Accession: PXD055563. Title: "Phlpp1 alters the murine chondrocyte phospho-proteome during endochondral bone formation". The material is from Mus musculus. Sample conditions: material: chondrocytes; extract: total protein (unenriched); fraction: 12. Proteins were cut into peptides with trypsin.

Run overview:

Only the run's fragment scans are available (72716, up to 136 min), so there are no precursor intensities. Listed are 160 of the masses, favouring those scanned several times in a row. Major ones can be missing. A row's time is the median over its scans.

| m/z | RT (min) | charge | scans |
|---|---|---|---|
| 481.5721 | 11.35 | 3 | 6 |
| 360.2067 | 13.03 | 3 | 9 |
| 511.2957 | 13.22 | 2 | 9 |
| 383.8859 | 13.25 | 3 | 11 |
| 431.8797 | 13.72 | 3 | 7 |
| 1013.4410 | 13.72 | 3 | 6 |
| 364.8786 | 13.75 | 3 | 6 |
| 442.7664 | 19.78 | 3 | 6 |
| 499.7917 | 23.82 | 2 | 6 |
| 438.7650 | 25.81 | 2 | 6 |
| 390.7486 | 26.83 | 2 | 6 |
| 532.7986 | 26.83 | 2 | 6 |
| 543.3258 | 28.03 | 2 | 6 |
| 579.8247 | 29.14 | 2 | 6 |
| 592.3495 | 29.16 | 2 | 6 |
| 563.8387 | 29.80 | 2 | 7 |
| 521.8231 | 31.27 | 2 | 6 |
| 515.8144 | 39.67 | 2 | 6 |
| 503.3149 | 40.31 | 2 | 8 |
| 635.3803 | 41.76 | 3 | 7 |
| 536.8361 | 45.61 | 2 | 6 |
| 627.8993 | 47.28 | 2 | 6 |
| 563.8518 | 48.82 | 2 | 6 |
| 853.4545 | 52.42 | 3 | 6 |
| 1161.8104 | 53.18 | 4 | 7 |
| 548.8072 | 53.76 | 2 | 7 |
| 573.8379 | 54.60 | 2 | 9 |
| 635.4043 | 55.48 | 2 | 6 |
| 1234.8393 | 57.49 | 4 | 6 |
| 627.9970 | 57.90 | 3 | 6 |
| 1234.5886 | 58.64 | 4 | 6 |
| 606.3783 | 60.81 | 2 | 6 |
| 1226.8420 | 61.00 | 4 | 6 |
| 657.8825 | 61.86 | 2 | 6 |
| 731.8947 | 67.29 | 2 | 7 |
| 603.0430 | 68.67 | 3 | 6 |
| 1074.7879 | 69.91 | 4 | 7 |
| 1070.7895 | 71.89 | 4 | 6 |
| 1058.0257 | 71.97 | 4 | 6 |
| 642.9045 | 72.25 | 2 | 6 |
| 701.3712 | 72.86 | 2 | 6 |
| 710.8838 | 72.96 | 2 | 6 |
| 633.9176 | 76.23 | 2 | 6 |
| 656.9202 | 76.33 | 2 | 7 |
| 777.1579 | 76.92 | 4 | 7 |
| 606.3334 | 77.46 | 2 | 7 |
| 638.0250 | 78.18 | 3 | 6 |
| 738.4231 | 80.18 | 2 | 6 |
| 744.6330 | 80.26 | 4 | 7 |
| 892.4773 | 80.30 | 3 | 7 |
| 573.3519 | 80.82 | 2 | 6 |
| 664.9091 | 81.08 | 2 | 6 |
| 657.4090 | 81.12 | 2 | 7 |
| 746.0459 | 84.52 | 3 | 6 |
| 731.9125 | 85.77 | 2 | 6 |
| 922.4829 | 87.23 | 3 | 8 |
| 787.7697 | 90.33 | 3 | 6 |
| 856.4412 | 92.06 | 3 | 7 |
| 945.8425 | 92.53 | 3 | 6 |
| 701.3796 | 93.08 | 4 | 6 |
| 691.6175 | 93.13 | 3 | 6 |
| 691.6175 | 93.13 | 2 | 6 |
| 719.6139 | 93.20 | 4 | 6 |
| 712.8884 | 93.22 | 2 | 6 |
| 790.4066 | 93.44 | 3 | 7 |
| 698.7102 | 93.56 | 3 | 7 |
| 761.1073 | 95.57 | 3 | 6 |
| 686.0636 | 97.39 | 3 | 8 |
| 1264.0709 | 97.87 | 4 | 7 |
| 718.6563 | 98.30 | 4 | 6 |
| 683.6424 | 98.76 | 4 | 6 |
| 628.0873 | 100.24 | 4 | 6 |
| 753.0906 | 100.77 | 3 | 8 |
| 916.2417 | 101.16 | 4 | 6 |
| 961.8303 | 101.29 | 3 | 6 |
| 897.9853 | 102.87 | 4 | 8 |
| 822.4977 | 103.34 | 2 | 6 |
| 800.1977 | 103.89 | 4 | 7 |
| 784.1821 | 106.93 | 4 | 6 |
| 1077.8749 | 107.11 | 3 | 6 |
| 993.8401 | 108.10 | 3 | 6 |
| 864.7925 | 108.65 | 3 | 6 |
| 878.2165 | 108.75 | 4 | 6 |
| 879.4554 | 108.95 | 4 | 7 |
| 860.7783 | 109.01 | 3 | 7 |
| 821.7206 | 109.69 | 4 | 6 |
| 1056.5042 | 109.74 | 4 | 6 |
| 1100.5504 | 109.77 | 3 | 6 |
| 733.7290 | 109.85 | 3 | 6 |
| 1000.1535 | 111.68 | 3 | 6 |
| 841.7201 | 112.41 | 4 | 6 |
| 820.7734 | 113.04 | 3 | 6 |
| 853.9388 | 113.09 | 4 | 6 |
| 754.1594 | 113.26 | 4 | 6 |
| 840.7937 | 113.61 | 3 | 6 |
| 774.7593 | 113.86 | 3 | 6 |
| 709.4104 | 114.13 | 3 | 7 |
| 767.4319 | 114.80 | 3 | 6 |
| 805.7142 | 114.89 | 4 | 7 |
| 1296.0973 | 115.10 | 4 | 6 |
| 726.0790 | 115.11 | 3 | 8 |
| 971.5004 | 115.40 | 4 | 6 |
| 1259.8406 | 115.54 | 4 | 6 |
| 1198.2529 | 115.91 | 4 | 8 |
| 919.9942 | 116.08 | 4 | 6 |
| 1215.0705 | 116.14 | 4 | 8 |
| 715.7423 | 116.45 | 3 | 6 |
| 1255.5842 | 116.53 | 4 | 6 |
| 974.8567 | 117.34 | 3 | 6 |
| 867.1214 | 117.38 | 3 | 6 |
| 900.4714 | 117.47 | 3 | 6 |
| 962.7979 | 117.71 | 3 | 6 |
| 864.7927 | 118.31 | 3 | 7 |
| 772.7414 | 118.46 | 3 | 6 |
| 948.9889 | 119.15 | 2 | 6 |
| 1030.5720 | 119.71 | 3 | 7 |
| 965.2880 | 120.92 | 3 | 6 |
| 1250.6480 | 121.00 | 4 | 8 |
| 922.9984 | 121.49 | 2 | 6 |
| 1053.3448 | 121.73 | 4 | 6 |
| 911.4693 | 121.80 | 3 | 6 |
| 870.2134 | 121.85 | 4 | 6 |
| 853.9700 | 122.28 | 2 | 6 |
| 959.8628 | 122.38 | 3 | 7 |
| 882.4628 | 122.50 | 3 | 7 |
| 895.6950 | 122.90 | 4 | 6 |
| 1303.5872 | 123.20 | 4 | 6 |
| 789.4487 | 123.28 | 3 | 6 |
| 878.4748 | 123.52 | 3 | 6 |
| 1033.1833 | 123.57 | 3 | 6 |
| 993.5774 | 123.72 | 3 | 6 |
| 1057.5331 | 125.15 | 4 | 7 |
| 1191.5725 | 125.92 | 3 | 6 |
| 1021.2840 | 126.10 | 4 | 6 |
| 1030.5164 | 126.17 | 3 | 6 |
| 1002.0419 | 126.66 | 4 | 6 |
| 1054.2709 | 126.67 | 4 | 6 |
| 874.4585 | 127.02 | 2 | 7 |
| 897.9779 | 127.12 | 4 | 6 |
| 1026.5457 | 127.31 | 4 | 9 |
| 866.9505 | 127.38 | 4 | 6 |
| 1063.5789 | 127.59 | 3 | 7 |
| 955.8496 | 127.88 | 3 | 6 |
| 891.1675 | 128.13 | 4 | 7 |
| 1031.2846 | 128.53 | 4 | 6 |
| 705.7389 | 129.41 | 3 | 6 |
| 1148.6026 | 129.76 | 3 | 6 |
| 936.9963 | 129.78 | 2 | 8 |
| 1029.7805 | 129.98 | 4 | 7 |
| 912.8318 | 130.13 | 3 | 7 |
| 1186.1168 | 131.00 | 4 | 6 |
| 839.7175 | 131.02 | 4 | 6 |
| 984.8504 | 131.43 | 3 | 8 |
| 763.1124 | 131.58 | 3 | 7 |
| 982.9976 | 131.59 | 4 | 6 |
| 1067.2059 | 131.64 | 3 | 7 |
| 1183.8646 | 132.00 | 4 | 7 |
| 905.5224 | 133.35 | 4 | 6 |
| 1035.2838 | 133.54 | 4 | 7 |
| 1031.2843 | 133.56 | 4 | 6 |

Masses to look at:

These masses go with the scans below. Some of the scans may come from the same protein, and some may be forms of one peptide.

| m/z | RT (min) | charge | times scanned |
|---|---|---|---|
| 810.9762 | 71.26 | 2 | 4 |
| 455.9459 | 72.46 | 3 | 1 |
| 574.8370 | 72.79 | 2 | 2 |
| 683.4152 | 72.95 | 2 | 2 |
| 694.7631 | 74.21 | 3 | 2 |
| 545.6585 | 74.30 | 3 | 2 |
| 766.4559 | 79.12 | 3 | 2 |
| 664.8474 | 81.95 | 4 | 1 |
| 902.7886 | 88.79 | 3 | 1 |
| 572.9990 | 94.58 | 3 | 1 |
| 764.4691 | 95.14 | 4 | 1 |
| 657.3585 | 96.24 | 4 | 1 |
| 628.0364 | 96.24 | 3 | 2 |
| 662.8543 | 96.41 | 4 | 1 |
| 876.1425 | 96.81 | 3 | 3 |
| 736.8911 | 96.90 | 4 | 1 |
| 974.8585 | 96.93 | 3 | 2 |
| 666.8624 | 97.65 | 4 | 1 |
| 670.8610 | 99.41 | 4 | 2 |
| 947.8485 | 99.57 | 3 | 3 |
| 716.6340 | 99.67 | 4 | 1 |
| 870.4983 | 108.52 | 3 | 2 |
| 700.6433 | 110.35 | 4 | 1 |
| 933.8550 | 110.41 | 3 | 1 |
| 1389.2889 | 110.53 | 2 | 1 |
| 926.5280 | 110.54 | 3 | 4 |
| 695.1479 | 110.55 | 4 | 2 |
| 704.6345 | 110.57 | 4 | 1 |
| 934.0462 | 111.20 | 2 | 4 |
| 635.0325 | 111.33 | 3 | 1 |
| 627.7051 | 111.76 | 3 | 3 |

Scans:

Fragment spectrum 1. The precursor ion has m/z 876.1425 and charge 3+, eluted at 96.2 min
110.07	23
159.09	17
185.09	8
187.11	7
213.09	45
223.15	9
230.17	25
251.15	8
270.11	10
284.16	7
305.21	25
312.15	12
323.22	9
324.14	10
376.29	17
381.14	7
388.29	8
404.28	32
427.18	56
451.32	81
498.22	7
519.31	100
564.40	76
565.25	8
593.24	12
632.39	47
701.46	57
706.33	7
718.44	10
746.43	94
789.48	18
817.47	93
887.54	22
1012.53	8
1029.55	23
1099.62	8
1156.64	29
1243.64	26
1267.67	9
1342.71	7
Suggested sequence: (+304.21)-VDINAPDVDVQGPDWHLK(+304.21)
How sure: almost certain, 99%
Explained peaks: 110.07 immonium H; 159.09 immonium W; 185.09 internal PD-CO; 213.09 internal PD; 223.15 internal HL-CO; 251.15 internal HL; 270.11 internal GPD; 305.21 whole tag; 312.15 internal PDV; 324.14 internal WH; 376.29 a_1+; 404.28 b_1+; 427.18 internal PDVD; 451.32 y_1+; 519.31 b_2+; 564.40 y_2+; 632.39 b_3+; 701.46 y_3+; 718.44 a_4+; 746.43 b_4+; 789.48 a_5+; 817.47 b_5+; 887.54 y_4+; 1012.53 b_7-NH3+; 1029.55 b_7+; 1099.62 y_6+; 1156.64 y_7+; 1243.64 b_9+; 1267.67 y_8-NH3+; 1342.71 b_10+

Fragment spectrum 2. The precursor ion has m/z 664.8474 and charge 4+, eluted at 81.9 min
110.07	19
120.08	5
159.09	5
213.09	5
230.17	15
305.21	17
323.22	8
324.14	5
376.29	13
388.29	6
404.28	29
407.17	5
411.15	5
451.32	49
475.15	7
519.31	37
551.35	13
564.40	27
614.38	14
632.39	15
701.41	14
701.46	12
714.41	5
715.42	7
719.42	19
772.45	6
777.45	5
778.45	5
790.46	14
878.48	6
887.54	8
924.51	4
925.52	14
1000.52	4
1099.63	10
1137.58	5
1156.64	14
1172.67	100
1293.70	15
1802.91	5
Suggested sequence: (+304.21)-VDISAPDM(+15.99)DVHGPDWHLK(+304.21)
How sure: almost certain, 99%
Explained peaks: 110.07 immonium H; 159.09 immonium W; 213.09 internal PD; 305.21 whole tag; 324.14 internal WH; 376.29 a_1+; 404.28 b_1+; 407.17 internal HGPD; 451.32 y_1+; 475.15 internal PDM(+15.99)D; 519.31 b_2+; 564.40 y_2+; 614.38 b_3-H2O+; 632.39 b_3+; 701.41 b_4-H2O+; 701.46 y_3+; 719.42 b_4+; 772.45 b_5-H2O+; 790.46 b_5+; 887.54 y_4+; 1099.63 y_6+; 1156.64 y_7+; 1293.70 y_8+; 1802.91 y_13-CH4SO+

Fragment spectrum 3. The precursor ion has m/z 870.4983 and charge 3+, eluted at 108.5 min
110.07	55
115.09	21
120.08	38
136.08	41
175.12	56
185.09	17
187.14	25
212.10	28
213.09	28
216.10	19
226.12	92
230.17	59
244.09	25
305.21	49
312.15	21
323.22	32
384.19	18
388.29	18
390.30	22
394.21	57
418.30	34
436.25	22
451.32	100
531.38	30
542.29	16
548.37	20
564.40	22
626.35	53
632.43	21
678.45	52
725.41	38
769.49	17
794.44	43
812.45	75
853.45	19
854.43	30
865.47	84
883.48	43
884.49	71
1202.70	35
Suggested sequence: (+304.21)-SFSVSAPQVSIPDVNVNLK(+304.21)
How sure: highly likely, 90%
Explained peaks: 120.08 immonium F; 305.21 whole tag; 312.15 internal PDV; 384.19 internal SAPQ; 451.32 y_1+; 564.40 y_2+; 626.35 b_3+; 678.45 y_3+; 725.41 b_4+; 794.44 b_5-H2O+; 812.45 b_5+; 865.47 b_6-H2O+; 883.48 b_6+; 1202.70 y_8+

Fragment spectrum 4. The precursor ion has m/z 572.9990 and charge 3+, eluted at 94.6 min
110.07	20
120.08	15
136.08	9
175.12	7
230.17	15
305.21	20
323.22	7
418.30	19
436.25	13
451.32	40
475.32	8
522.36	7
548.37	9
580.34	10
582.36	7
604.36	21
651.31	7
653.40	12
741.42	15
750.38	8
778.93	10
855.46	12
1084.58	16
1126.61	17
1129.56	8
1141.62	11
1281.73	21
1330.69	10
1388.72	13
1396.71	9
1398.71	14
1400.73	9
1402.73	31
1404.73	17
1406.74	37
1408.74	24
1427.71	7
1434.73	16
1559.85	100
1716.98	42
Suggested sequence: (+304.21)-MPSLEVSVPK(+304.21) and a sodium ion in place of a proton (+21.982 Da), position not fixed by the fragments
How sure: less likely, 30%
Explained peaks: 305.21 whole tag; 436.25 b_1+; 451.32 y_1+; 548.37 y_2+; 1281.73 y_9+; 1716.98 precursor+

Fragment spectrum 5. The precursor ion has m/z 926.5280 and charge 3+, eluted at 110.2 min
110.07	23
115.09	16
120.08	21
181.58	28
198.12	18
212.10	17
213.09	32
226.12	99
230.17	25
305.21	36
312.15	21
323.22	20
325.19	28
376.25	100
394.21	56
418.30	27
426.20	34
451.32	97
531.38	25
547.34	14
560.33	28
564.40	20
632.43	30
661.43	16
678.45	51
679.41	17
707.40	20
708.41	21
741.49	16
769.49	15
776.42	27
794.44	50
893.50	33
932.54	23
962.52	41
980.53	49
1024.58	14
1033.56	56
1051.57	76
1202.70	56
Relative to scan 3, this peptide measures about 168.09 Da heavier. Recurring here: scan 3's y_1+, y_2+, y_3+ and y_8+. Shifted by that mass: scan 3's b_3+ to 794.44 (b_5+ here), b_4+ to 893.50 (b_6+ here), b_5+ to 980.53 (b_7+ here), b_6+ to 1051.57 (b_8+ here).
Suggested sequence: (+304.21)-APSFSVSAPQVSIPDVNVNLK(+304.21)
How sure: almost certain, 99%
Explained peaks: 120.08 immonium F; 198.12 internal PQ-CO; 213.09 internal PD; 226.12 internal PQ; 305.21 whole tag; 312.15 internal PDV; 325.19 internal PQV; 376.25 b_1+; 426.20 internal PDVN; 451.32 y_1+; 560.33 b_3+; 564.40 y_2+; 678.45 y_3+; 679.41 a_4+; 707.40 b_4+; 776.42 b_5-H2O+; 794.44 b_5+; 893.50 b_6+; 962.52 b_7-H2O+; 980.53 b_7+; 1033.56 b_8-H2O+; 1051.57 b_8+; 1202.70 y_8+

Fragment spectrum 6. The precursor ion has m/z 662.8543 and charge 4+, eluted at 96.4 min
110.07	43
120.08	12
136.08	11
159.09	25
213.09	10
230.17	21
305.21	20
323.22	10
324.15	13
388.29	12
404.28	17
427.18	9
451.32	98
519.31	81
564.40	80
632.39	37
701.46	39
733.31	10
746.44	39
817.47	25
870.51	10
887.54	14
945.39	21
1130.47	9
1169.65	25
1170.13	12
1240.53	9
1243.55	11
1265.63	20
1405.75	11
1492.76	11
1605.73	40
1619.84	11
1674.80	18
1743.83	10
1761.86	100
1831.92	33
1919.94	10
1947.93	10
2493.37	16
Compared with scan 1, the neutral mass is about 21.98 Da heavier. Shared peaks include scan 1's b_2+, b_3+, b_4+, b_5+, y_1+, y_2+, y_3+ and y_4+. Moved by the same mass: scan 1's b_9+ to 1265.63.
Suggested sequence: (+304.21)-VDINAPDVDVQGPDWHLK(+304.21) with a sodium ion in place of a proton (+21.982 Da); the site is not settled
How sure: highly likely, 90%
Explained peaks: 110.07 immonium H; 159.09 immonium W; 213.09 internal PD; 305.21 whole tag; 324.15 internal WH; 404.28 b_1+; 451.32 y_1+; 519.31 b_2+; 564.40 y_2+; 632.39 b_3+; 701.46 y_3+; 746.44 b_4+; 817.47 b_5+; 870.51 y_4-NH3+; 887.54 y_4+; 1265.63 b_9+; 1492.76 b_11+; 1619.84 y_11+; 1743.83 b_14-H2O+; 1761.86 b_14+; 1831.92 y_13+; 1919.94 a_15+; 1947.93 b_15+

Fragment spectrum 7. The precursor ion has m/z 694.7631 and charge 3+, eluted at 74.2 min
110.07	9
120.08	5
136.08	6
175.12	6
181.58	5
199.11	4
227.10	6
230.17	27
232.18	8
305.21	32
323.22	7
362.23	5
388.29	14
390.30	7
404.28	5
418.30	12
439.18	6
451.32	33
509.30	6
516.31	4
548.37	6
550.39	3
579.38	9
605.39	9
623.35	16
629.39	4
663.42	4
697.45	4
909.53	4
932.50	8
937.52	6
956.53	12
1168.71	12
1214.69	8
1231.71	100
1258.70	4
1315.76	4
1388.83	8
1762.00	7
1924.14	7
Suggested sequence: (+304.21)-LGGGEVDLK(+304.21)GPK(+304.21)
How sure: highly likely, 90%
Explained peaks: 305.21 whole tag; 390.30 a_1+; 418.30 b_1+; 451.32 y_1+; 548.37 y_2+; 605.39 y_3+; 932.50 b_7+

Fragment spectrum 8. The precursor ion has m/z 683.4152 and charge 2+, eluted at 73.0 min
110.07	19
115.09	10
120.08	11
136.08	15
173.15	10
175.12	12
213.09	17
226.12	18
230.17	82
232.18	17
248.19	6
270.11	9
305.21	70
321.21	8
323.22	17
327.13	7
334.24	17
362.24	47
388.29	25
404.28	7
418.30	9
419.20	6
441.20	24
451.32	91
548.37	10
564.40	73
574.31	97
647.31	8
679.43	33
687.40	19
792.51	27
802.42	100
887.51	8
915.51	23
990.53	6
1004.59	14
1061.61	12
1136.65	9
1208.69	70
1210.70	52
Suggested sequence: (+304.21)-GPDIDIK(+304.21)
How sure: highly likely, 95%
Explained peaks: 213.09 internal PD; 305.21 whole tag; 334.24 a_1+; 362.24 b_1+; 441.20 internal PDID; 451.32 y_1+; 564.40 y_2+; 574.31 b_3+; 679.43 y_3+; 687.40 b_4+; 792.51 y_4+; 802.42 b_5+; 887.51 a_6+; 915.51 b_6+; 1004.59 y_6+

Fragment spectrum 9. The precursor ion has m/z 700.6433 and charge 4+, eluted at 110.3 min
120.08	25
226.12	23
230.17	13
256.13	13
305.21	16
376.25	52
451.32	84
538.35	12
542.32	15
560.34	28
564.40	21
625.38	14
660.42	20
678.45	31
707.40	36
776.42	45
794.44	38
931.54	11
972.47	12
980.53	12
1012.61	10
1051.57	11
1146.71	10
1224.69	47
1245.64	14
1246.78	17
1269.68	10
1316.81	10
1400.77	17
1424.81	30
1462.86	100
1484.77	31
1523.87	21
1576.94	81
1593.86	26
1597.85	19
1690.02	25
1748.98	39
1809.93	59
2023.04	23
Against scan 5, the neutral mass is about 21.98 Da heavier. Shared peaks include scan 5's b_3+, b_4+, b_5+, b_7+, b_8+, y_1+, y_2+ and y_3+. Moved by the same mass: that scan's y_8+ to 1224.69.
Suggested sequence: (+304.21)-APSFSVSAPQVSIPDVNVNLK(+304.21) with a sodium ion in place of a proton (+21.982 Da) (unlocalised)
How sure: highly likely, 90%
Explained peaks: 120.08 immonium F; 226.12 internal PQ; 256.13 internal SAP; 305.21 whole tag; 376.25 b_1+; 451.32 y_1+; 542.32 b_3-H2O+; 560.34 b_3+; 564.40 y_2+; 678.45 y_3+; 707.40 b_4+; 776.42 b_5-H2O+; 794.44 b_5+; 980.53 b_7+; 1051.57 b_8+; 1224.69 y_8+; 1424.81 y_10+; 1523.87 y_11+; 1748.98 y_13+; 1809.93 b_15+; 2023.04 b_17+

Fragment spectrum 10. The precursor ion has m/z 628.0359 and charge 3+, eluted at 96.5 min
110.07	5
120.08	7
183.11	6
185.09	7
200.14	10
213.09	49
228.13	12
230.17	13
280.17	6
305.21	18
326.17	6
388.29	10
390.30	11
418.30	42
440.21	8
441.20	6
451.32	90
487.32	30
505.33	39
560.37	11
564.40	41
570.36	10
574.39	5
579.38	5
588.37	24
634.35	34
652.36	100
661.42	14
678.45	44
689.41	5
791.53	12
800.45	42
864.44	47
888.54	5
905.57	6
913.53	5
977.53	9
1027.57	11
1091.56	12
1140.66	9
Suggested sequence: (+304.21)-ISM(+15.99)PDLNLNLK(+304.21)
How sure: almost certain, 99%
Explained peaks: 185.09 internal PD-CO; 200.14 internal LN-CO; 213.09 internal PD; 228.13 internal LN; 305.21 whole tag; 326.17 internal PDL; 390.30 a_1+; 418.30 b_1+; 440.21 internal PDLN; 451.32 y_1+; 487.32 b_2-H2O+; 505.33 b_2+; 564.40 y_2+; 588.37 b_3-CH4SO+; 634.35 b_3-H2O+; 652.36 b_3+; 661.42 y_3-NH3+; 678.45 y_3+; 791.53 y_4+; 800.45 b_5-CH4SO+; 864.44 b_5+; 888.54 y_5-NH3+; 905.57 y_5+; 913.53 b_6-CH4SO+; 977.53 b_6+; 1027.57 b_7-CH4SO+; 1091.56 b_7+; 1140.66 b_8-CH4SO+

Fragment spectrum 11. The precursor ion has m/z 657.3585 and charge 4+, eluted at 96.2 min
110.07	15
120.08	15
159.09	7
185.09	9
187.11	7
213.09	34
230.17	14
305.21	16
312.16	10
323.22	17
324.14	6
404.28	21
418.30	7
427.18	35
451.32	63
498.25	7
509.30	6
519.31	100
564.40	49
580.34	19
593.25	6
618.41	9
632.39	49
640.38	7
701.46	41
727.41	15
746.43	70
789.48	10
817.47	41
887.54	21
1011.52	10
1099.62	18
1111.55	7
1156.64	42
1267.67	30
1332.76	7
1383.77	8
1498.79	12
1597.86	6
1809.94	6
The same neutral mass as scan 1, at another charge and at about the same time. Shared peaks include scan 1's b_4+, b_5+, y_1+, y_2+, y_3+, y_4+, y_6+ and y_7+.
Suggested sequence: (+304.21)-VDINAPDVDVQGPDWHLK(+304.21)
How sure: almost certain, 99%
Explained peaks: 110.07 immonium H; 159.09 immonium W; 185.09 internal PD-CO; 213.09 internal PD; 305.21 whole tag; 312.16 internal PDV; 324.14 internal WH; 404.28 b_1+; 427.18 internal PDVD; 451.32 y_1+; 519.31 b_2+; 564.40 y_2+; 632.39 b_3+; 701.46 y_3+; 746.43 b_4+; 789.48 a_5+; 817.47 b_5+; 887.54 y_4+; 1099.62 y_6+; 1156.64 y_7+; 1267.67 y_8-NH3+; 1383.77 y_9+; 1498.79 y_10+; 1597.86 y_11+; 1809.94 y_13+

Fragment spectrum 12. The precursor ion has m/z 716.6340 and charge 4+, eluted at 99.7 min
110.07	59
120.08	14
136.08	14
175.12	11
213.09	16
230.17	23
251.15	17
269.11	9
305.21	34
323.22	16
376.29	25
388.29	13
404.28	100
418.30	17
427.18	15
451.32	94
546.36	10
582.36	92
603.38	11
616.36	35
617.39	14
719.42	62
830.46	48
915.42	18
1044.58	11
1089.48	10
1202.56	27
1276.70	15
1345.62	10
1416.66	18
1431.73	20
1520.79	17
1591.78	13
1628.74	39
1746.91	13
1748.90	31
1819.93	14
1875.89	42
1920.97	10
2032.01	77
Suggested sequence: (+304.21)-VPDVDISSPGINVEAPDIHMK(+304.21) with a sodium ion in place of a proton (+21.982 Da) (unlocalised)
How sure: highly likely, 90%
Explained peaks: 110.07 immonium H; 213.09 internal PD; 251.15 internal IH; 269.11 internal HM; 305.21 whole tag; 376.29 a_1+; 404.28 b_1+; 427.18 internal PDVD; 451.32 y_1+; 582.36 y_2+; 616.36 b_3+; 719.42 y_3+; 830.46 b_5+; 1044.58 y_6+; 1746.91 y_13+; 1748.90 b_14+; 1819.93 b_15+; 1920.97 y_15+; 2032.01 b_17+

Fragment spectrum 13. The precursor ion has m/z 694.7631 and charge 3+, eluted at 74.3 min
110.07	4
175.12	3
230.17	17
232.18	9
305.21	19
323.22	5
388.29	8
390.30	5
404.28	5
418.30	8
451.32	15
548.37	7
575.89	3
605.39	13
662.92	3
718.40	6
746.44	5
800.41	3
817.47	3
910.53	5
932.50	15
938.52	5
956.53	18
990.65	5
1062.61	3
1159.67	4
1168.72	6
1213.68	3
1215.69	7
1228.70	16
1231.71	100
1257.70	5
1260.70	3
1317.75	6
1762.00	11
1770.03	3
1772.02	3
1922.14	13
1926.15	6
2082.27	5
Same precursor as scan 7 and at about the same time. The peaks in common include that scan's b_1+, b_7+, y_1+, y_2+ and y_3+.
Suggested sequence: (+304.21)-LGGGEVDLK(+304.21)GPK(+304.21)
How sure: almost certain, 99%
Explained peaks: 305.21 whole tag; 390.30 a_1+; 418.30 b_1+; 451.32 y_1+; 548.37 y_2+; 575.89 y_5++; 605.39 y_3+; 718.40 b_5+; 817.47 b_6+; 932.50 b_7+; 2082.27 precursor+

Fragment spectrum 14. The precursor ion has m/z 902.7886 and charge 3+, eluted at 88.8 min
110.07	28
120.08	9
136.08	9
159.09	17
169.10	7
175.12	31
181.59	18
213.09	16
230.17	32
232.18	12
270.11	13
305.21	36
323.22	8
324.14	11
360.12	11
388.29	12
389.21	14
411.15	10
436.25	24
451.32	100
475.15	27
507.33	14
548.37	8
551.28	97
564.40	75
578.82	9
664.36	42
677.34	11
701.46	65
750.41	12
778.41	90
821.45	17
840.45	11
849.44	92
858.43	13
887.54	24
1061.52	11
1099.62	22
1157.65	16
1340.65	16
Suggested sequence: (+304.21)-MDINAPDM(+15.99)DVQGPDWHLK(+304.21)
How sure: almost certain, 99%
Explained peaks: 110.07 immonium H; 159.09 immonium W; 169.10 internal AP; 213.09 internal PD; 270.11 internal GPD; 305.21 whole tag; 324.14 internal WH; 360.12 internal PDM(+15.99); 436.25 b_1+; 451.32 y_1+; 475.15 internal PDM(+15.99)D; 551.28 b_2+; 564.40 y_2+; 578.82 y_7++; 664.36 b_3+; 701.46 y_3+; 750.41 a_4+; 778.41 b_4+; 821.45 a_5+; 849.44 b_5+; 887.54 y_4+; 1061.52 b_7+; 1099.62 y_6+

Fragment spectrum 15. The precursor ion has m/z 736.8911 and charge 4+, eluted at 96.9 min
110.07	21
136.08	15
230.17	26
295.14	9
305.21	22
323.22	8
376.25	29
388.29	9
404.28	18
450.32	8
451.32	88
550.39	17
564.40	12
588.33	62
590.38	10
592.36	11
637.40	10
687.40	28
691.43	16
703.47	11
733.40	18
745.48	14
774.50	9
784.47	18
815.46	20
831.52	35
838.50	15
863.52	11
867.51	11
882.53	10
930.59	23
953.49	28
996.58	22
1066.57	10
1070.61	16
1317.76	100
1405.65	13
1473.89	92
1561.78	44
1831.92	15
Suggested sequence: (+304.21)-APDVQLNAPDVDVHGPEWNLK(+304.21) + a sodium ion in place of a proton (+21.982 Da) (site open)
How sure: about even, 40%
Explained peaks: 110.07 immonium H; 305.21 whole tag; 376.25 b_1+; 451.32 y_1+; 564.40 y_2+; 588.33 b_3+; 687.40 b_4+; 815.46 b_5+; 1561.78 b_12+; 1831.92 y_13+

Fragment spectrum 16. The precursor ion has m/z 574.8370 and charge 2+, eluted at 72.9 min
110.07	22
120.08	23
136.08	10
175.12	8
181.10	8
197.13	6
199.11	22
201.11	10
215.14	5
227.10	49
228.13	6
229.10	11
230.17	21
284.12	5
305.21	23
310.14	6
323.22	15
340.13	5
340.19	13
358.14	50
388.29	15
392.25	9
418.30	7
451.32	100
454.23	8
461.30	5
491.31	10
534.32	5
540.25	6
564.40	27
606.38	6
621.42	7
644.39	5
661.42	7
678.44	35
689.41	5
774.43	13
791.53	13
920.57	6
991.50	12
Suggested sequence: MPEINIK(+304.21)
How sure: almost certain, 98%
Explained peaks: 199.11 internal PE-CO; 201.11 a_2+; 227.10 internal PE; 228.13 internal IN; 229.10 b_2+; 305.21 whole tag; 340.13 b_3-H2O+; 340.19 internal PEI; 358.14 b_3+; 451.32 y_1+; 454.23 internal PEIN; 564.40 y_2+; 661.42 y_3-NH3+; 678.44 y_3+; 791.53 y_4+; 920.57 y_5+

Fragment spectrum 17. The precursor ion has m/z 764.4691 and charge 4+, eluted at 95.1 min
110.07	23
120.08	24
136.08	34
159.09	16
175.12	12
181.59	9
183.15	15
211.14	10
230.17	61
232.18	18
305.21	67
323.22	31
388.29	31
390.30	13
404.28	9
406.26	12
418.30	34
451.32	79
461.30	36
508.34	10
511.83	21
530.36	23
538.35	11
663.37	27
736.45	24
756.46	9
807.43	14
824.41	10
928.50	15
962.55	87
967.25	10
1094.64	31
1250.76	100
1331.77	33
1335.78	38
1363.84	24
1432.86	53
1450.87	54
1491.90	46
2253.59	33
Suggested sequence: (+304.21)-IK(+304.21)GDLDISIPK(+304.21)PEGDLK(+304.21)
How sure: almost certain, 99%
Explained peaks: 183.15 internal IP-CO; 211.14 internal IP; 305.21 whole tag; 390.30 a_1+; 418.30 b_1+; 451.32 y_1+; 511.83 b_4++; 530.36 internal PK(+304.21); 736.45 y_4+; 756.46 internal PK(+304.21)PE; 928.50 internal PK(+304.21)PEGD; 962.55 y_6+; 1250.76 b_6+; 1363.84 b_7+; 1432.86 b_8-H2O+; 1450.87 b_8+; 1491.90 y_8+

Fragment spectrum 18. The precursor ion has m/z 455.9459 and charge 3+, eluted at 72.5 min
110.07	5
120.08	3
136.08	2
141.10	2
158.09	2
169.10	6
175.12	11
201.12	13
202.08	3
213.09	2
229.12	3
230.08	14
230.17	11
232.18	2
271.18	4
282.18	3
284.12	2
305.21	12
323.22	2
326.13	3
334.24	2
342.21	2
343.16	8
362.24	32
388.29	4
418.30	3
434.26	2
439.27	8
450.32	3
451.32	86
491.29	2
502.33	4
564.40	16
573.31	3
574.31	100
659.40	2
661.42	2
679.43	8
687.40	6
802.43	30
Same neutral mass as scan 8, at another charge. Shared peaks include scan 8's b_1+, b_3+, b_4+, b_5+, y_1+, y_2+ and y_3+.
Suggested sequence: (+304.21)-GPDIDIK(+304.21)
How sure: highly likely, 95%
Explained peaks: 201.12 internal DI-CO; 213.09 internal PD; 229.12 internal DI; 305.21 whole tag; 334.24 a_1+; 362.24 b_1+; 451.32 y_1+; 564.40 y_2+; 574.31 b_3+; 659.40 a_4+; 661.42 y_3-H2O+; 679.43 y_3+; 687.40 b_4+; 802.43 b_5+

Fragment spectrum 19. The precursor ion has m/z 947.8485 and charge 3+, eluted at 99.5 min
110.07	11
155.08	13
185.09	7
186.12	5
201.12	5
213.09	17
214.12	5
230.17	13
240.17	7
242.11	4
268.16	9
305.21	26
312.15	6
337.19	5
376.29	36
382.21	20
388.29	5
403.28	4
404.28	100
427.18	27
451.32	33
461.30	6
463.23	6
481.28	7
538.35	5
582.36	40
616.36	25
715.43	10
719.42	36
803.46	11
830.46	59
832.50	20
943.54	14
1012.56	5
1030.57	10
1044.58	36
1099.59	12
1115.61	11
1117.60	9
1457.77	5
Relative to scan 12, this peptide measures about 21.98 Da lighter. The peaks in common include scan 12's b_1+, b_3+, b_5+, y_1+, y_2+, y_3+ and y_6+.
Suggested sequence: (+304.21)-VPDVDISSPGINVEAPDIHMK(+304.21)
How sure: almost certain, 99%
Explained peaks: 110.07 immonium H; 155.08 internal PG; 185.09 internal SP; 186.12 internal NV-CO; 201.12 internal IS; 213.09 internal PD; 214.12 internal NV; 242.11 internal SPG; 268.16 internal PGI; 305.21 whole tag; 312.15 internal PDV; 376.29 a_1+; 382.21 internal PGIN; 404.28 b_1+; 427.18 internal PDVD; 451.32 y_1+; 463.23 internal PDIH; 481.28 internal PGINV; 582.36 y_2+; 616.36 b_3+; 715.43 b_4+; 719.42 y_3+; 830.46 b_5+; 832.50 y_4+; 943.54 b_6+; 1012.56 b_7-H2O+; 1030.57 b_7+; 1044.58 y_6+; 1099.59 b_8-H2O+; 1115.61 y_7+; 1117.60 b_8+; 1457.77 y_10+

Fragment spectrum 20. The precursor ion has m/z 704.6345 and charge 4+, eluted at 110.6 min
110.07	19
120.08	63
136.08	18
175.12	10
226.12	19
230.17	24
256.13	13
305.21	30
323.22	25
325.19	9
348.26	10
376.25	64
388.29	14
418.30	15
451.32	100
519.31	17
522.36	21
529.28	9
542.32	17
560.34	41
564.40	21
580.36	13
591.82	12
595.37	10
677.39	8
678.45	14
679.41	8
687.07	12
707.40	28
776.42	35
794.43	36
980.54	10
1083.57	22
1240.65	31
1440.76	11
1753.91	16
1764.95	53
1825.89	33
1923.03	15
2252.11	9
Relative to scan 5, the neutral mass is about 37.95 Da heavier. Recurring here: scan 5's b_1+, b_3+, b_4+, b_5+, b_7+, y_1+, y_2+ and y_3+. Moved by the same mass: that scan's y_8+ to 1240.65.
Suggested sequence: (+304.21)-APSFSVSAPQVSIPDVNVNLK(+304.21) plus a calcium ion in place of two protons (+37.947 Da), site not determined
How sure: highly likely, 90%
Explained peaks: 120.08 immonium F; 226.12 internal PQ; 256.13 internal SAP; 305.21 whole tag; 325.19 internal PQV; 348.26 a_1+; 376.25 b_1+; 451.32 y_1+; 542.32 b_3-H2O+; 560.34 b_3+; 564.40 y_2+; 678.45 y_3+; 679.41 a_4+; 707.40 b_4+; 776.42 b_5-H2O+; 794.43 b_5+; 980.54 b_7+; 1240.65 y_8+; 1440.76 y_10+; 1764.95 y_13+; 1825.89 b_15+; 1923.03 y_15+; 2252.11 b_19+

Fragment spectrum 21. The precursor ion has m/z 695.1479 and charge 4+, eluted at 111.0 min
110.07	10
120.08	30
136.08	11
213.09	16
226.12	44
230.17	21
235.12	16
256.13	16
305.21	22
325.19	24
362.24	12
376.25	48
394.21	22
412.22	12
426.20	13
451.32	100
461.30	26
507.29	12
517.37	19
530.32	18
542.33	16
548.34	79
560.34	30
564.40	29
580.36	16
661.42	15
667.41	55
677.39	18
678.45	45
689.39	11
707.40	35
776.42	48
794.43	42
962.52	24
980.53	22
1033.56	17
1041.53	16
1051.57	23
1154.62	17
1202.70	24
The same neutral mass as scan 5, at another charge. Shared peaks include that scan's b_4+, b_5+, b_7+, b_8+, y_1+, y_2+, y_3+ and y_8+.
Suggested sequence: (+304.21)-APSFSVSAPQVSIPDVNVNLK(+304.21)
How sure: almost certain, 99%
Explained peaks: 120.08 immonium F; 213.09 internal PD; 226.12 internal PQ; 256.13 internal SAP; 305.21 whole tag; 325.19 internal PQV; 376.25 b_1+; 412.22 internal PQVS; 426.20 internal PDVN; 451.32 y_1+; 542.33 b_3-H2O+; 560.34 b_3+; 564.40 y_2+; 661.42 y_3-NH3+; 678.45 y_3+; 689.39 b_4-H2O+; 707.40 b_4+; 776.42 b_5-H2O+; 794.43 b_5+; 962.52 b_7-H2O+; 980.53 b_7+; 1033.56 b_8-H2O+; 1051.57 b_8+; 1202.70 y_8+

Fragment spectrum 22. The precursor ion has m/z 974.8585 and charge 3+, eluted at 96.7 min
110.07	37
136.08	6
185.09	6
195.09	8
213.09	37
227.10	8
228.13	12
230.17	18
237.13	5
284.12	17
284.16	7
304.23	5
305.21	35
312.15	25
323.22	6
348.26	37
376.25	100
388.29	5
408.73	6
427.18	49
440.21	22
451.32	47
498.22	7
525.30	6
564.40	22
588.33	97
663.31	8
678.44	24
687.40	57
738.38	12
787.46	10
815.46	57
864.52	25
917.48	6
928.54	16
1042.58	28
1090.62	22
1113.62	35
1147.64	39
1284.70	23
Suggested sequence: (+304.21)-APDVQLNAPDVDVHGPEWNLK(+304.21)
How sure: almost certain, 99%
Explained peaks: 110.07 immonium H; 185.09 internal PD-CO; 195.09 internal HG; 213.09 internal PD; 227.10 internal PE; 228.13 internal VQ; 237.13 internal VH; 284.12 internal APD; 305.21 whole tag; 312.15 internal PDV; 348.26 a_1+; 376.25 b_1+; 427.18 internal PDVD; 440.21 internal PDVQ; 451.32 y_1+; 564.40 y_2+; 588.33 b_3+; 663.31 internal PDVDVH; 678.44 y_3+; 687.40 b_4+; 787.46 a_5+; 815.46 b_5+; 864.52 y_4+; 928.54 b_6+; 1042.58 b_7+; 1090.62 y_6+; 1113.62 b_8+; 1147.64 y_7+; 1284.70 y_8+

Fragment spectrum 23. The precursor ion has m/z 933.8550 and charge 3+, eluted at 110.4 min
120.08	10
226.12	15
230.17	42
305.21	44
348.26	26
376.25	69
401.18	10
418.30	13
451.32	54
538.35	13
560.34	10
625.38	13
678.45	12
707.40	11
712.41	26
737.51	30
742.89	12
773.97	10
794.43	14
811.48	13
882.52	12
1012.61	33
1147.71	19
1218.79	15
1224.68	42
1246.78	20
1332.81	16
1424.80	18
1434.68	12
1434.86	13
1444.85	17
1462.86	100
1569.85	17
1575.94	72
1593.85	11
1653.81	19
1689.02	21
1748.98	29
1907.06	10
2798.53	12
Same neutral mass as scan 9, at another charge and at about the same time. Recurring here: scan 9's b_3+, b_4+, b_5+, y_1+, y_3+, y_8+, y_10+ and y_13+.
Suggested sequence: (+304.21)-APSFSVSAPQVSIPDVNVNLK(+304.21) plus a sodium ion in place of a proton (+21.982 Da), site not determined
How sure: highly likely, 90%
Explained peaks: 120.08 immonium F; 305.21 whole tag; 348.26 a_1+; 376.25 b_1+; 451.32 y_1+; 560.34 b_3+; 678.45 y_3+; 707.40 b_4+; 794.43 b_5+; 1224.68 y_8+; 1424.80 y_10+; 1748.98 y_13+; 1907.06 y_15+

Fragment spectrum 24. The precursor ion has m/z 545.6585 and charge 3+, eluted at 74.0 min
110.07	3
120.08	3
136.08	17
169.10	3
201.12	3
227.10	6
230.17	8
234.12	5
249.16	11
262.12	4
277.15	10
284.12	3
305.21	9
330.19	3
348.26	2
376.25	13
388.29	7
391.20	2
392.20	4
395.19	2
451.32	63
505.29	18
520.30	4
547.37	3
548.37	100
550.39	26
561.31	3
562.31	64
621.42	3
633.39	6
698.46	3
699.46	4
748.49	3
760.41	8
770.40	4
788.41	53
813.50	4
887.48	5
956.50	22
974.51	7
Suggested sequence: (+304.21)-AEGPEVSLPK(+304.21)
How sure: almost certain, 99%
Explained peaks: 201.12 internal SL; 227.10 internal PE; 284.12 internal EGP; 305.21 whole tag; 348.26 a_1+; 376.25 b_1+; 451.32 y_1+; 505.29 b_2+; 548.37 y_2+; 562.31 b_3+; 748.49 y_4+; 760.41 a_5+; 770.40 b_5-H2O+; 788.41 b_5+; 887.48 b_6+; 956.50 b_7-H2O+; 974.51 b_7+

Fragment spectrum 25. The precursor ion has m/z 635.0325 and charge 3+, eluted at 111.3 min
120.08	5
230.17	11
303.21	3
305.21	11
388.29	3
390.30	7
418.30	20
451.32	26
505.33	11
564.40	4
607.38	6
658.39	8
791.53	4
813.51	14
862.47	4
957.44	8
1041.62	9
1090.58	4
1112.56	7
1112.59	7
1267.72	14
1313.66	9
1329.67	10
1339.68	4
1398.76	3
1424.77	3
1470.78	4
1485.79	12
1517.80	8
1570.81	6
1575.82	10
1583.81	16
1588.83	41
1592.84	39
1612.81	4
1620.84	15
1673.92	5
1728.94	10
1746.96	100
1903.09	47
Suggested sequence: (+304.21)-ISMPEIDLNLK(+304.21) with a sodium ion in place of a proton (+21.982 Da); the site is not settled
How sure: highly likely, 90%
Explained peaks: 305.21 whole tag; 390.30 a_1+; 418.30 b_1+; 451.32 y_1+; 505.33 b_2+; 564.40 y_2+; 791.53 y_4+; 862.47 b_5+; 1041.62 y_6+; 1112.56 b_7+; 1267.72 y_8+; 1339.68 b_9+; 1398.76 y_9+; 1485.79 y_10+; 1903.09 precursor+

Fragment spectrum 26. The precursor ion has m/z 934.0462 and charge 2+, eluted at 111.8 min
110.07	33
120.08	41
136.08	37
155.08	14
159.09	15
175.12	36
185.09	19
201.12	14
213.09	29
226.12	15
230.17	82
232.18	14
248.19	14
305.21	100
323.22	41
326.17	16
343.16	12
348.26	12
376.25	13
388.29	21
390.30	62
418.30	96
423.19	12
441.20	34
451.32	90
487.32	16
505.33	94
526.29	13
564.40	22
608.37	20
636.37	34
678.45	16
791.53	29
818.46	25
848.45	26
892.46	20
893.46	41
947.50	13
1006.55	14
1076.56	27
Suggested sequence: unassigned

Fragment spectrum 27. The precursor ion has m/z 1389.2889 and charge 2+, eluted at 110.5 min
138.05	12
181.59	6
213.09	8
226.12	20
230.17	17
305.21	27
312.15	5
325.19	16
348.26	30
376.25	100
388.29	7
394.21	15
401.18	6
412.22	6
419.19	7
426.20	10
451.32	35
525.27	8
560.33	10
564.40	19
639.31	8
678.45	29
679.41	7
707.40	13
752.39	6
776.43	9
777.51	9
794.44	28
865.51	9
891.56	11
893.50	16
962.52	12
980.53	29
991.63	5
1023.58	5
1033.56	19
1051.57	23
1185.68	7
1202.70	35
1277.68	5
Same neutral mass as scan 21, at another charge. The peaks in common include scan 21's b_4+, b_5+, b_7+, b_8+, y_1+, y_2+, y_3+ and y_8+.
Suggested sequence: (+304.21)-APSFSVSAPQVSIPDVNVNLK(+304.21)
How sure: almost certain, 99%
Explained peaks: 213.09 internal PD; 226.12 internal PQ; 305.21 whole tag; 312.15 internal PDV; 325.19 internal PQV; 348.26 a_1+; 376.25 b_1+; 412.22 internal PQVS; 419.19 internal PSFS; 426.20 internal PDVN; 451.32 y_1+; 525.27 internal PDVNV; 560.33 b_3+; 564.40 y_2+; 639.31 internal PDVNVN; 678.45 y_3+; 679.41 a_4+; 707.40 b_4+; 776.43 b_5-H2O+; 777.51 y_4+; 794.44 b_5+; 865.51 a_6+; 891.56 y_5+; 893.50 b_6+; 962.52 b_7-H2O+; 980.53 b_7+; 1023.58 a_8+; 1033.56 b_8-H2O+; 1051.57 b_8+; 1185.68 y_8-NH3+; 1202.70 y_8+

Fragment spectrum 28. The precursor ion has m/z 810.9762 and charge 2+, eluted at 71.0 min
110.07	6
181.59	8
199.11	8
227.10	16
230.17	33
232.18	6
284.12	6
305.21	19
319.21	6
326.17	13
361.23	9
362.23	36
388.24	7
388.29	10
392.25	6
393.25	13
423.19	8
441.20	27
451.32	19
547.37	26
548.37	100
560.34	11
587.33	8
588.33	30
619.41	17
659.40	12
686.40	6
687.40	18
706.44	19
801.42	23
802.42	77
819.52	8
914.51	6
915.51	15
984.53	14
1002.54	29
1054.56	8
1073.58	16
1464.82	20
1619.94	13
Suggested sequence: (+304.21)-GPEVDISAPK(+304.21)
How sure: almost certain, 99%
Explained peaks: 199.11 internal PE-CO; 227.10 internal PE; 305.21 whole tag; 326.17 internal PEV; 362.23 b_1+; 441.20 internal PEVD; 451.32 y_1+; 548.37 y_2+; 560.34 a_3+; 588.33 b_3+; 619.41 y_3+; 659.40 a_4+; 687.40 b_4+; 706.44 y_4+; 802.42 b_5+; 819.52 y_5+; 915.51 b_6+; 984.53 b_7-H2O+; 1002.54 b_7+; 1073.58 b_8+

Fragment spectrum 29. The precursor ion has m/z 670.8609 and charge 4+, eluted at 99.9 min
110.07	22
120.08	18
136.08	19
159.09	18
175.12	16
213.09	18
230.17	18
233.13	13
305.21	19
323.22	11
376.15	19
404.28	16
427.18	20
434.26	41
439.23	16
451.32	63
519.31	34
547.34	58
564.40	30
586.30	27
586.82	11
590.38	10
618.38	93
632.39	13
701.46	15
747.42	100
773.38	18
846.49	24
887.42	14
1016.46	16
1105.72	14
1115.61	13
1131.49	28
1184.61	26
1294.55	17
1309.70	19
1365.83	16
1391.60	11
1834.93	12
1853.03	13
Suggested sequence: (+304.21)-VDIDVPDVDVHGP(+15.99)DWHLK(+304.21)
How sure: less likely, 35%
Close rivals: (+304.21)-VDIDVPDVDVHGPDW(+15.99)HLK(+304.21), less likely, 35%
Positional isomers that this scan does not fully resolve.
Explained peaks, assuming the first: 110.07 immonium H; 159.09 immonium W; 305.21 whole tag; 404.28 b_1+; 427.18 internal DVPD; 451.32 y_1+; 519.31 b_2+; 564.40 y_2+; 586.82 y_7++; 632.39 b_3+; 701.46 y_3+; 747.42 b_4+; 846.49 b_5+; 1115.61 y_6+; 1309.70 y_8+; 1834.93 y_13+

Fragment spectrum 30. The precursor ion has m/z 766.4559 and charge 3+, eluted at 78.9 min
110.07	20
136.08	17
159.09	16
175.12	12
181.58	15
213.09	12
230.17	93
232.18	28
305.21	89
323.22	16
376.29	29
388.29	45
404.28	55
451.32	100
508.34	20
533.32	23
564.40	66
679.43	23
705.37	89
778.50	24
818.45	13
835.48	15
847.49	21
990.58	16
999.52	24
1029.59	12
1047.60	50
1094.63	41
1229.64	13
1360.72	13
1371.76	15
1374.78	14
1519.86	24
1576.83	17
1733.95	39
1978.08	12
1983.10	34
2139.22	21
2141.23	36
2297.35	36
Suggested sequence: (+304.21)-VEGDLK(+304.21)GPDVDIK(+304.21)
How sure: almost certain, 99%
Explained peaks: 213.09 internal PD; 305.21 whole tag; 376.29 a_1+; 404.28 b_1+; 451.32 y_1+; 533.32 b_2+; 564.40 y_2+; 679.43 y_3+; 705.37 b_4+; 778.50 y_4+; 818.45 b_5+; 990.58 y_6+; 1029.59 y_7-H2O+; 1047.60 y_7+; 1519.86 b_9+; 1733.95 b_11+; 2297.35 precursor+

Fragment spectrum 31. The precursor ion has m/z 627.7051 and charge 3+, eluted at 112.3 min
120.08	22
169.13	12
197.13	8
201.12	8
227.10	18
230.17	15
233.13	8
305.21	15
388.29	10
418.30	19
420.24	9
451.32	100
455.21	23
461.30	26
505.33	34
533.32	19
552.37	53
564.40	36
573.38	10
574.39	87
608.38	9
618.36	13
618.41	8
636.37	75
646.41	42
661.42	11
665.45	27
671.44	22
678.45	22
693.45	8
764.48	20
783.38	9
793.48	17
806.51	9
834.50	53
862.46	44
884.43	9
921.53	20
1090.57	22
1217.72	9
Against scan 25, the neutral mass is about 21.98 Da lighter. Recurring here: scan 25's b_1+, b_2+, b_5+, y_1+ and y_2+. Moved by the same mass: that scan's b_7+ to 1090.57.
Suggested sequence: (+304.21)-ISMPEIDLNLK(+304.21)
How sure: almost certain, 99%
Explained peaks: 305.21 whole tag; 418.30 b_1+; 451.32 y_1+; 455.21 internal PEID; 505.33 b_2+; 564.40 y_2+; 608.38 a_3+; 618.36 b_3-H2O+; 636.37 b_3+; 661.42 y_3-NH3+; 678.45 y_3+; 862.46 b_5+; 1090.57 b_7+

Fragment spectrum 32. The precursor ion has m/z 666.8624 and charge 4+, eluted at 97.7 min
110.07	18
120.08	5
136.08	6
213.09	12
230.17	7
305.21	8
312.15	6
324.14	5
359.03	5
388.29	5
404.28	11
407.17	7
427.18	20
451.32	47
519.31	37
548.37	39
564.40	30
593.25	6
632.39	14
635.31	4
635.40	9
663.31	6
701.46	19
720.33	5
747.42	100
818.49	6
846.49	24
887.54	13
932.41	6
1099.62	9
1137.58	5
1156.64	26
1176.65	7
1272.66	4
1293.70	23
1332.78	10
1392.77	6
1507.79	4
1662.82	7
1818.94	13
Suggested sequence: (+304.21)-VDIDVPDVDVHGPDWHLK(+304.21)
How sure: almost certain, 99%
Explained peaks: 110.07 immonium H; 213.09 internal PD; 305.21 whole tag; 312.15 internal DVP; 324.14 internal WH; 404.28 b_1+; 407.17 internal HGPD; 427.18 internal DVPD; 451.32 y_1+; 519.31 b_2+; 564.40 y_2+; 632.39 b_3+; 663.31 internal PDVDVH; 701.46 y_3+; 747.42 b_4+; 818.49 a_5+; 846.49 b_5+; 887.54 y_4+; 1099.62 y_6+; 1156.64 y_7+; 1272.66 b_9+; 1293.70 y_8+; 1392.77 y_9+; 1507.79 y_10+; 1818.94 y_13+

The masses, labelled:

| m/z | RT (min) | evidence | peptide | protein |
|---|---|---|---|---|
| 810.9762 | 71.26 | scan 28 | (+304.21)-GPEVDISAPK(+304.21) | Ahnak |
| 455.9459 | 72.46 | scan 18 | (+304.21)-GPDIDIK(+304.21) | Ahnak |
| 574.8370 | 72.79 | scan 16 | MPEINIK(+304.21) | Ahnak |
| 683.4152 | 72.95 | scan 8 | (+304.21)-GPDIDIK(+304.21) | Ahnak |
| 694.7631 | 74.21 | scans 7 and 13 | (+304.21)-LGGGEVDLK(+304.21)GPK(+304.21) | Ahnak |
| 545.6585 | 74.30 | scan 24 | (+304.21)-AEGPEVSLPK(+304.21) | Ahnak |
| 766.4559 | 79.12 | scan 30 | (+304.21)-VEGDLK(+304.21)GPDVDIK(+304.21) | Ahnak |
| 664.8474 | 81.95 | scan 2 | (+304.21)-VDISAPDM(+15.99)DVHGPDWHLK(+304.21) | Ahnak |
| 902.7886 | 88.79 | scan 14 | (+304.21)-MDINAPDM(+15.99)DVQGPDWHLK(+304.21) | Ahnak |
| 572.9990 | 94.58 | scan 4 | (+304.21)-MPSLEVSVPK(+304.21) plus a sodium ion in place of a proton (+21.982 Da), site not determined (only a guess) | Ahnak, if the peptide is right |
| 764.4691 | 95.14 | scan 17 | (+304.21)-IK(+304.21)GDLDISIPK(+304.21)PEGDLK(+304.21) | Ahnak |
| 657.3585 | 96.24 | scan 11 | (+304.21)-VDINAPDVDVQGPDWHLK(+304.21) | Ahnak |
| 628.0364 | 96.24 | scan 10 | (+304.21)-ISM(+15.99)PDLNLNLK(+304.21) | Ahnak |
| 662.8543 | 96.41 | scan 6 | (+304.21)-VDINAPDVDVQGPDWHLK(+304.21) with a sodium ion in place of a proton (+21.982 Da) (unlocalised) | Ahnak |
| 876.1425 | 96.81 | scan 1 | (+304.21)-VDINAPDVDVQGPDWHLK(+304.21) | Ahnak |
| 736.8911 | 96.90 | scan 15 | (+304.21)-APDVQLNAPDVDVHGPEWNLK(+304.21) with a sodium ion in place of a proton (+21.982 Da); the site is not settled (only a guess) | Ahnak, if the peptide is right |
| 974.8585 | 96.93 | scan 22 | (+304.21)-APDVQLNAPDVDVHGPEWNLK(+304.21) | Ahnak |
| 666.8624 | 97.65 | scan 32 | (+304.21)-VDIDVPDVDVHGPDWHLK(+304.21) | Ahnak |
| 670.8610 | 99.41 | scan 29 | (+304.21)-VDIDVPDVDVHGP(+15.99)DWHLK(+304.21) (only a guess) | Ahnak, if the peptide is right |
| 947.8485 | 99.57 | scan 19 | (+304.21)-VPDVDISSPGINVEAPDIHMK(+304.21) | Ahnak |
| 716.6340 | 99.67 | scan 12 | (+304.21)-VPDVDISSPGINVEAPDIHMK(+304.21) with a sodium ion in place of a proton (+21.982 Da); the site is not settled | Ahnak |
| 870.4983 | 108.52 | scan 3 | (+304.21)-SFSVSAPQVSIPDVNVNLK(+304.21) | Ahnak |
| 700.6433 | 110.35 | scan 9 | (+304.21)-APSFSVSAPQVSIPDVNVNLK(+304.21) with a sodium ion in place of a proton (+21.982 Da); the site is not settled | Ahnak |
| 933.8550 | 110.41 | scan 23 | (+304.21)-APSFSVSAPQVSIPDVNVNLK(+304.21) plus a sodium ion in place of a proton (+21.982 Da), site not determined | Ahnak |
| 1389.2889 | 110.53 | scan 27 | (+304.21)-APSFSVSAPQVSIPDVNVNLK(+304.21) | Ahnak |
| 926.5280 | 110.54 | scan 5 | (+304.21)-APSFSVSAPQVSIPDVNVNLK(+304.21) | Ahnak |
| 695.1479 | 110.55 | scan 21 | (+304.21)-APSFSVSAPQVSIPDVNVNLK(+304.21) | Ahnak |
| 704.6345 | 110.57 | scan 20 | (+304.21)-APSFSVSAPQVSIPDVNVNLK(+304.21) with a calcium ion in place of two protons (+37.947 Da); the site is not settled | Ahnak |
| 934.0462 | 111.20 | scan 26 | unknown | - |
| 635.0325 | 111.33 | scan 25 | (+304.21)-ISMPEIDLNLK(+304.21) with a sodium ion in place of a proton (+21.982 Da) (unlocalised) | Ahnak |
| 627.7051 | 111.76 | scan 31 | (+304.21)-ISMPEIDLNLK(+304.21) | Ahnak |

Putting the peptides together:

- Scans 1, 2, 3, 5, 6, 7, 8, 9, 10, 11, 12, 13, 14, 16, 17, 18, 19, 20, 21, 22, 23, 24, 25, 27, 28, 30, 31 and 32: 17 peptides of AHNAK nucleoprotein (Ahnak, E9Q616). These scans cover residues 1268-1277, 1349-1355, 1359-1376, 2478-2495, 2606-2623, 2716-2728, 2947-2957, 3021-3031, 3059-3068, 3181-3201, 4076-4093, 4311-4327, 4617-4623, 4715-4726, 4899-4919 and 4964-4984 of its 5656 residues. Scans 4, 15 and 29 may belong here too.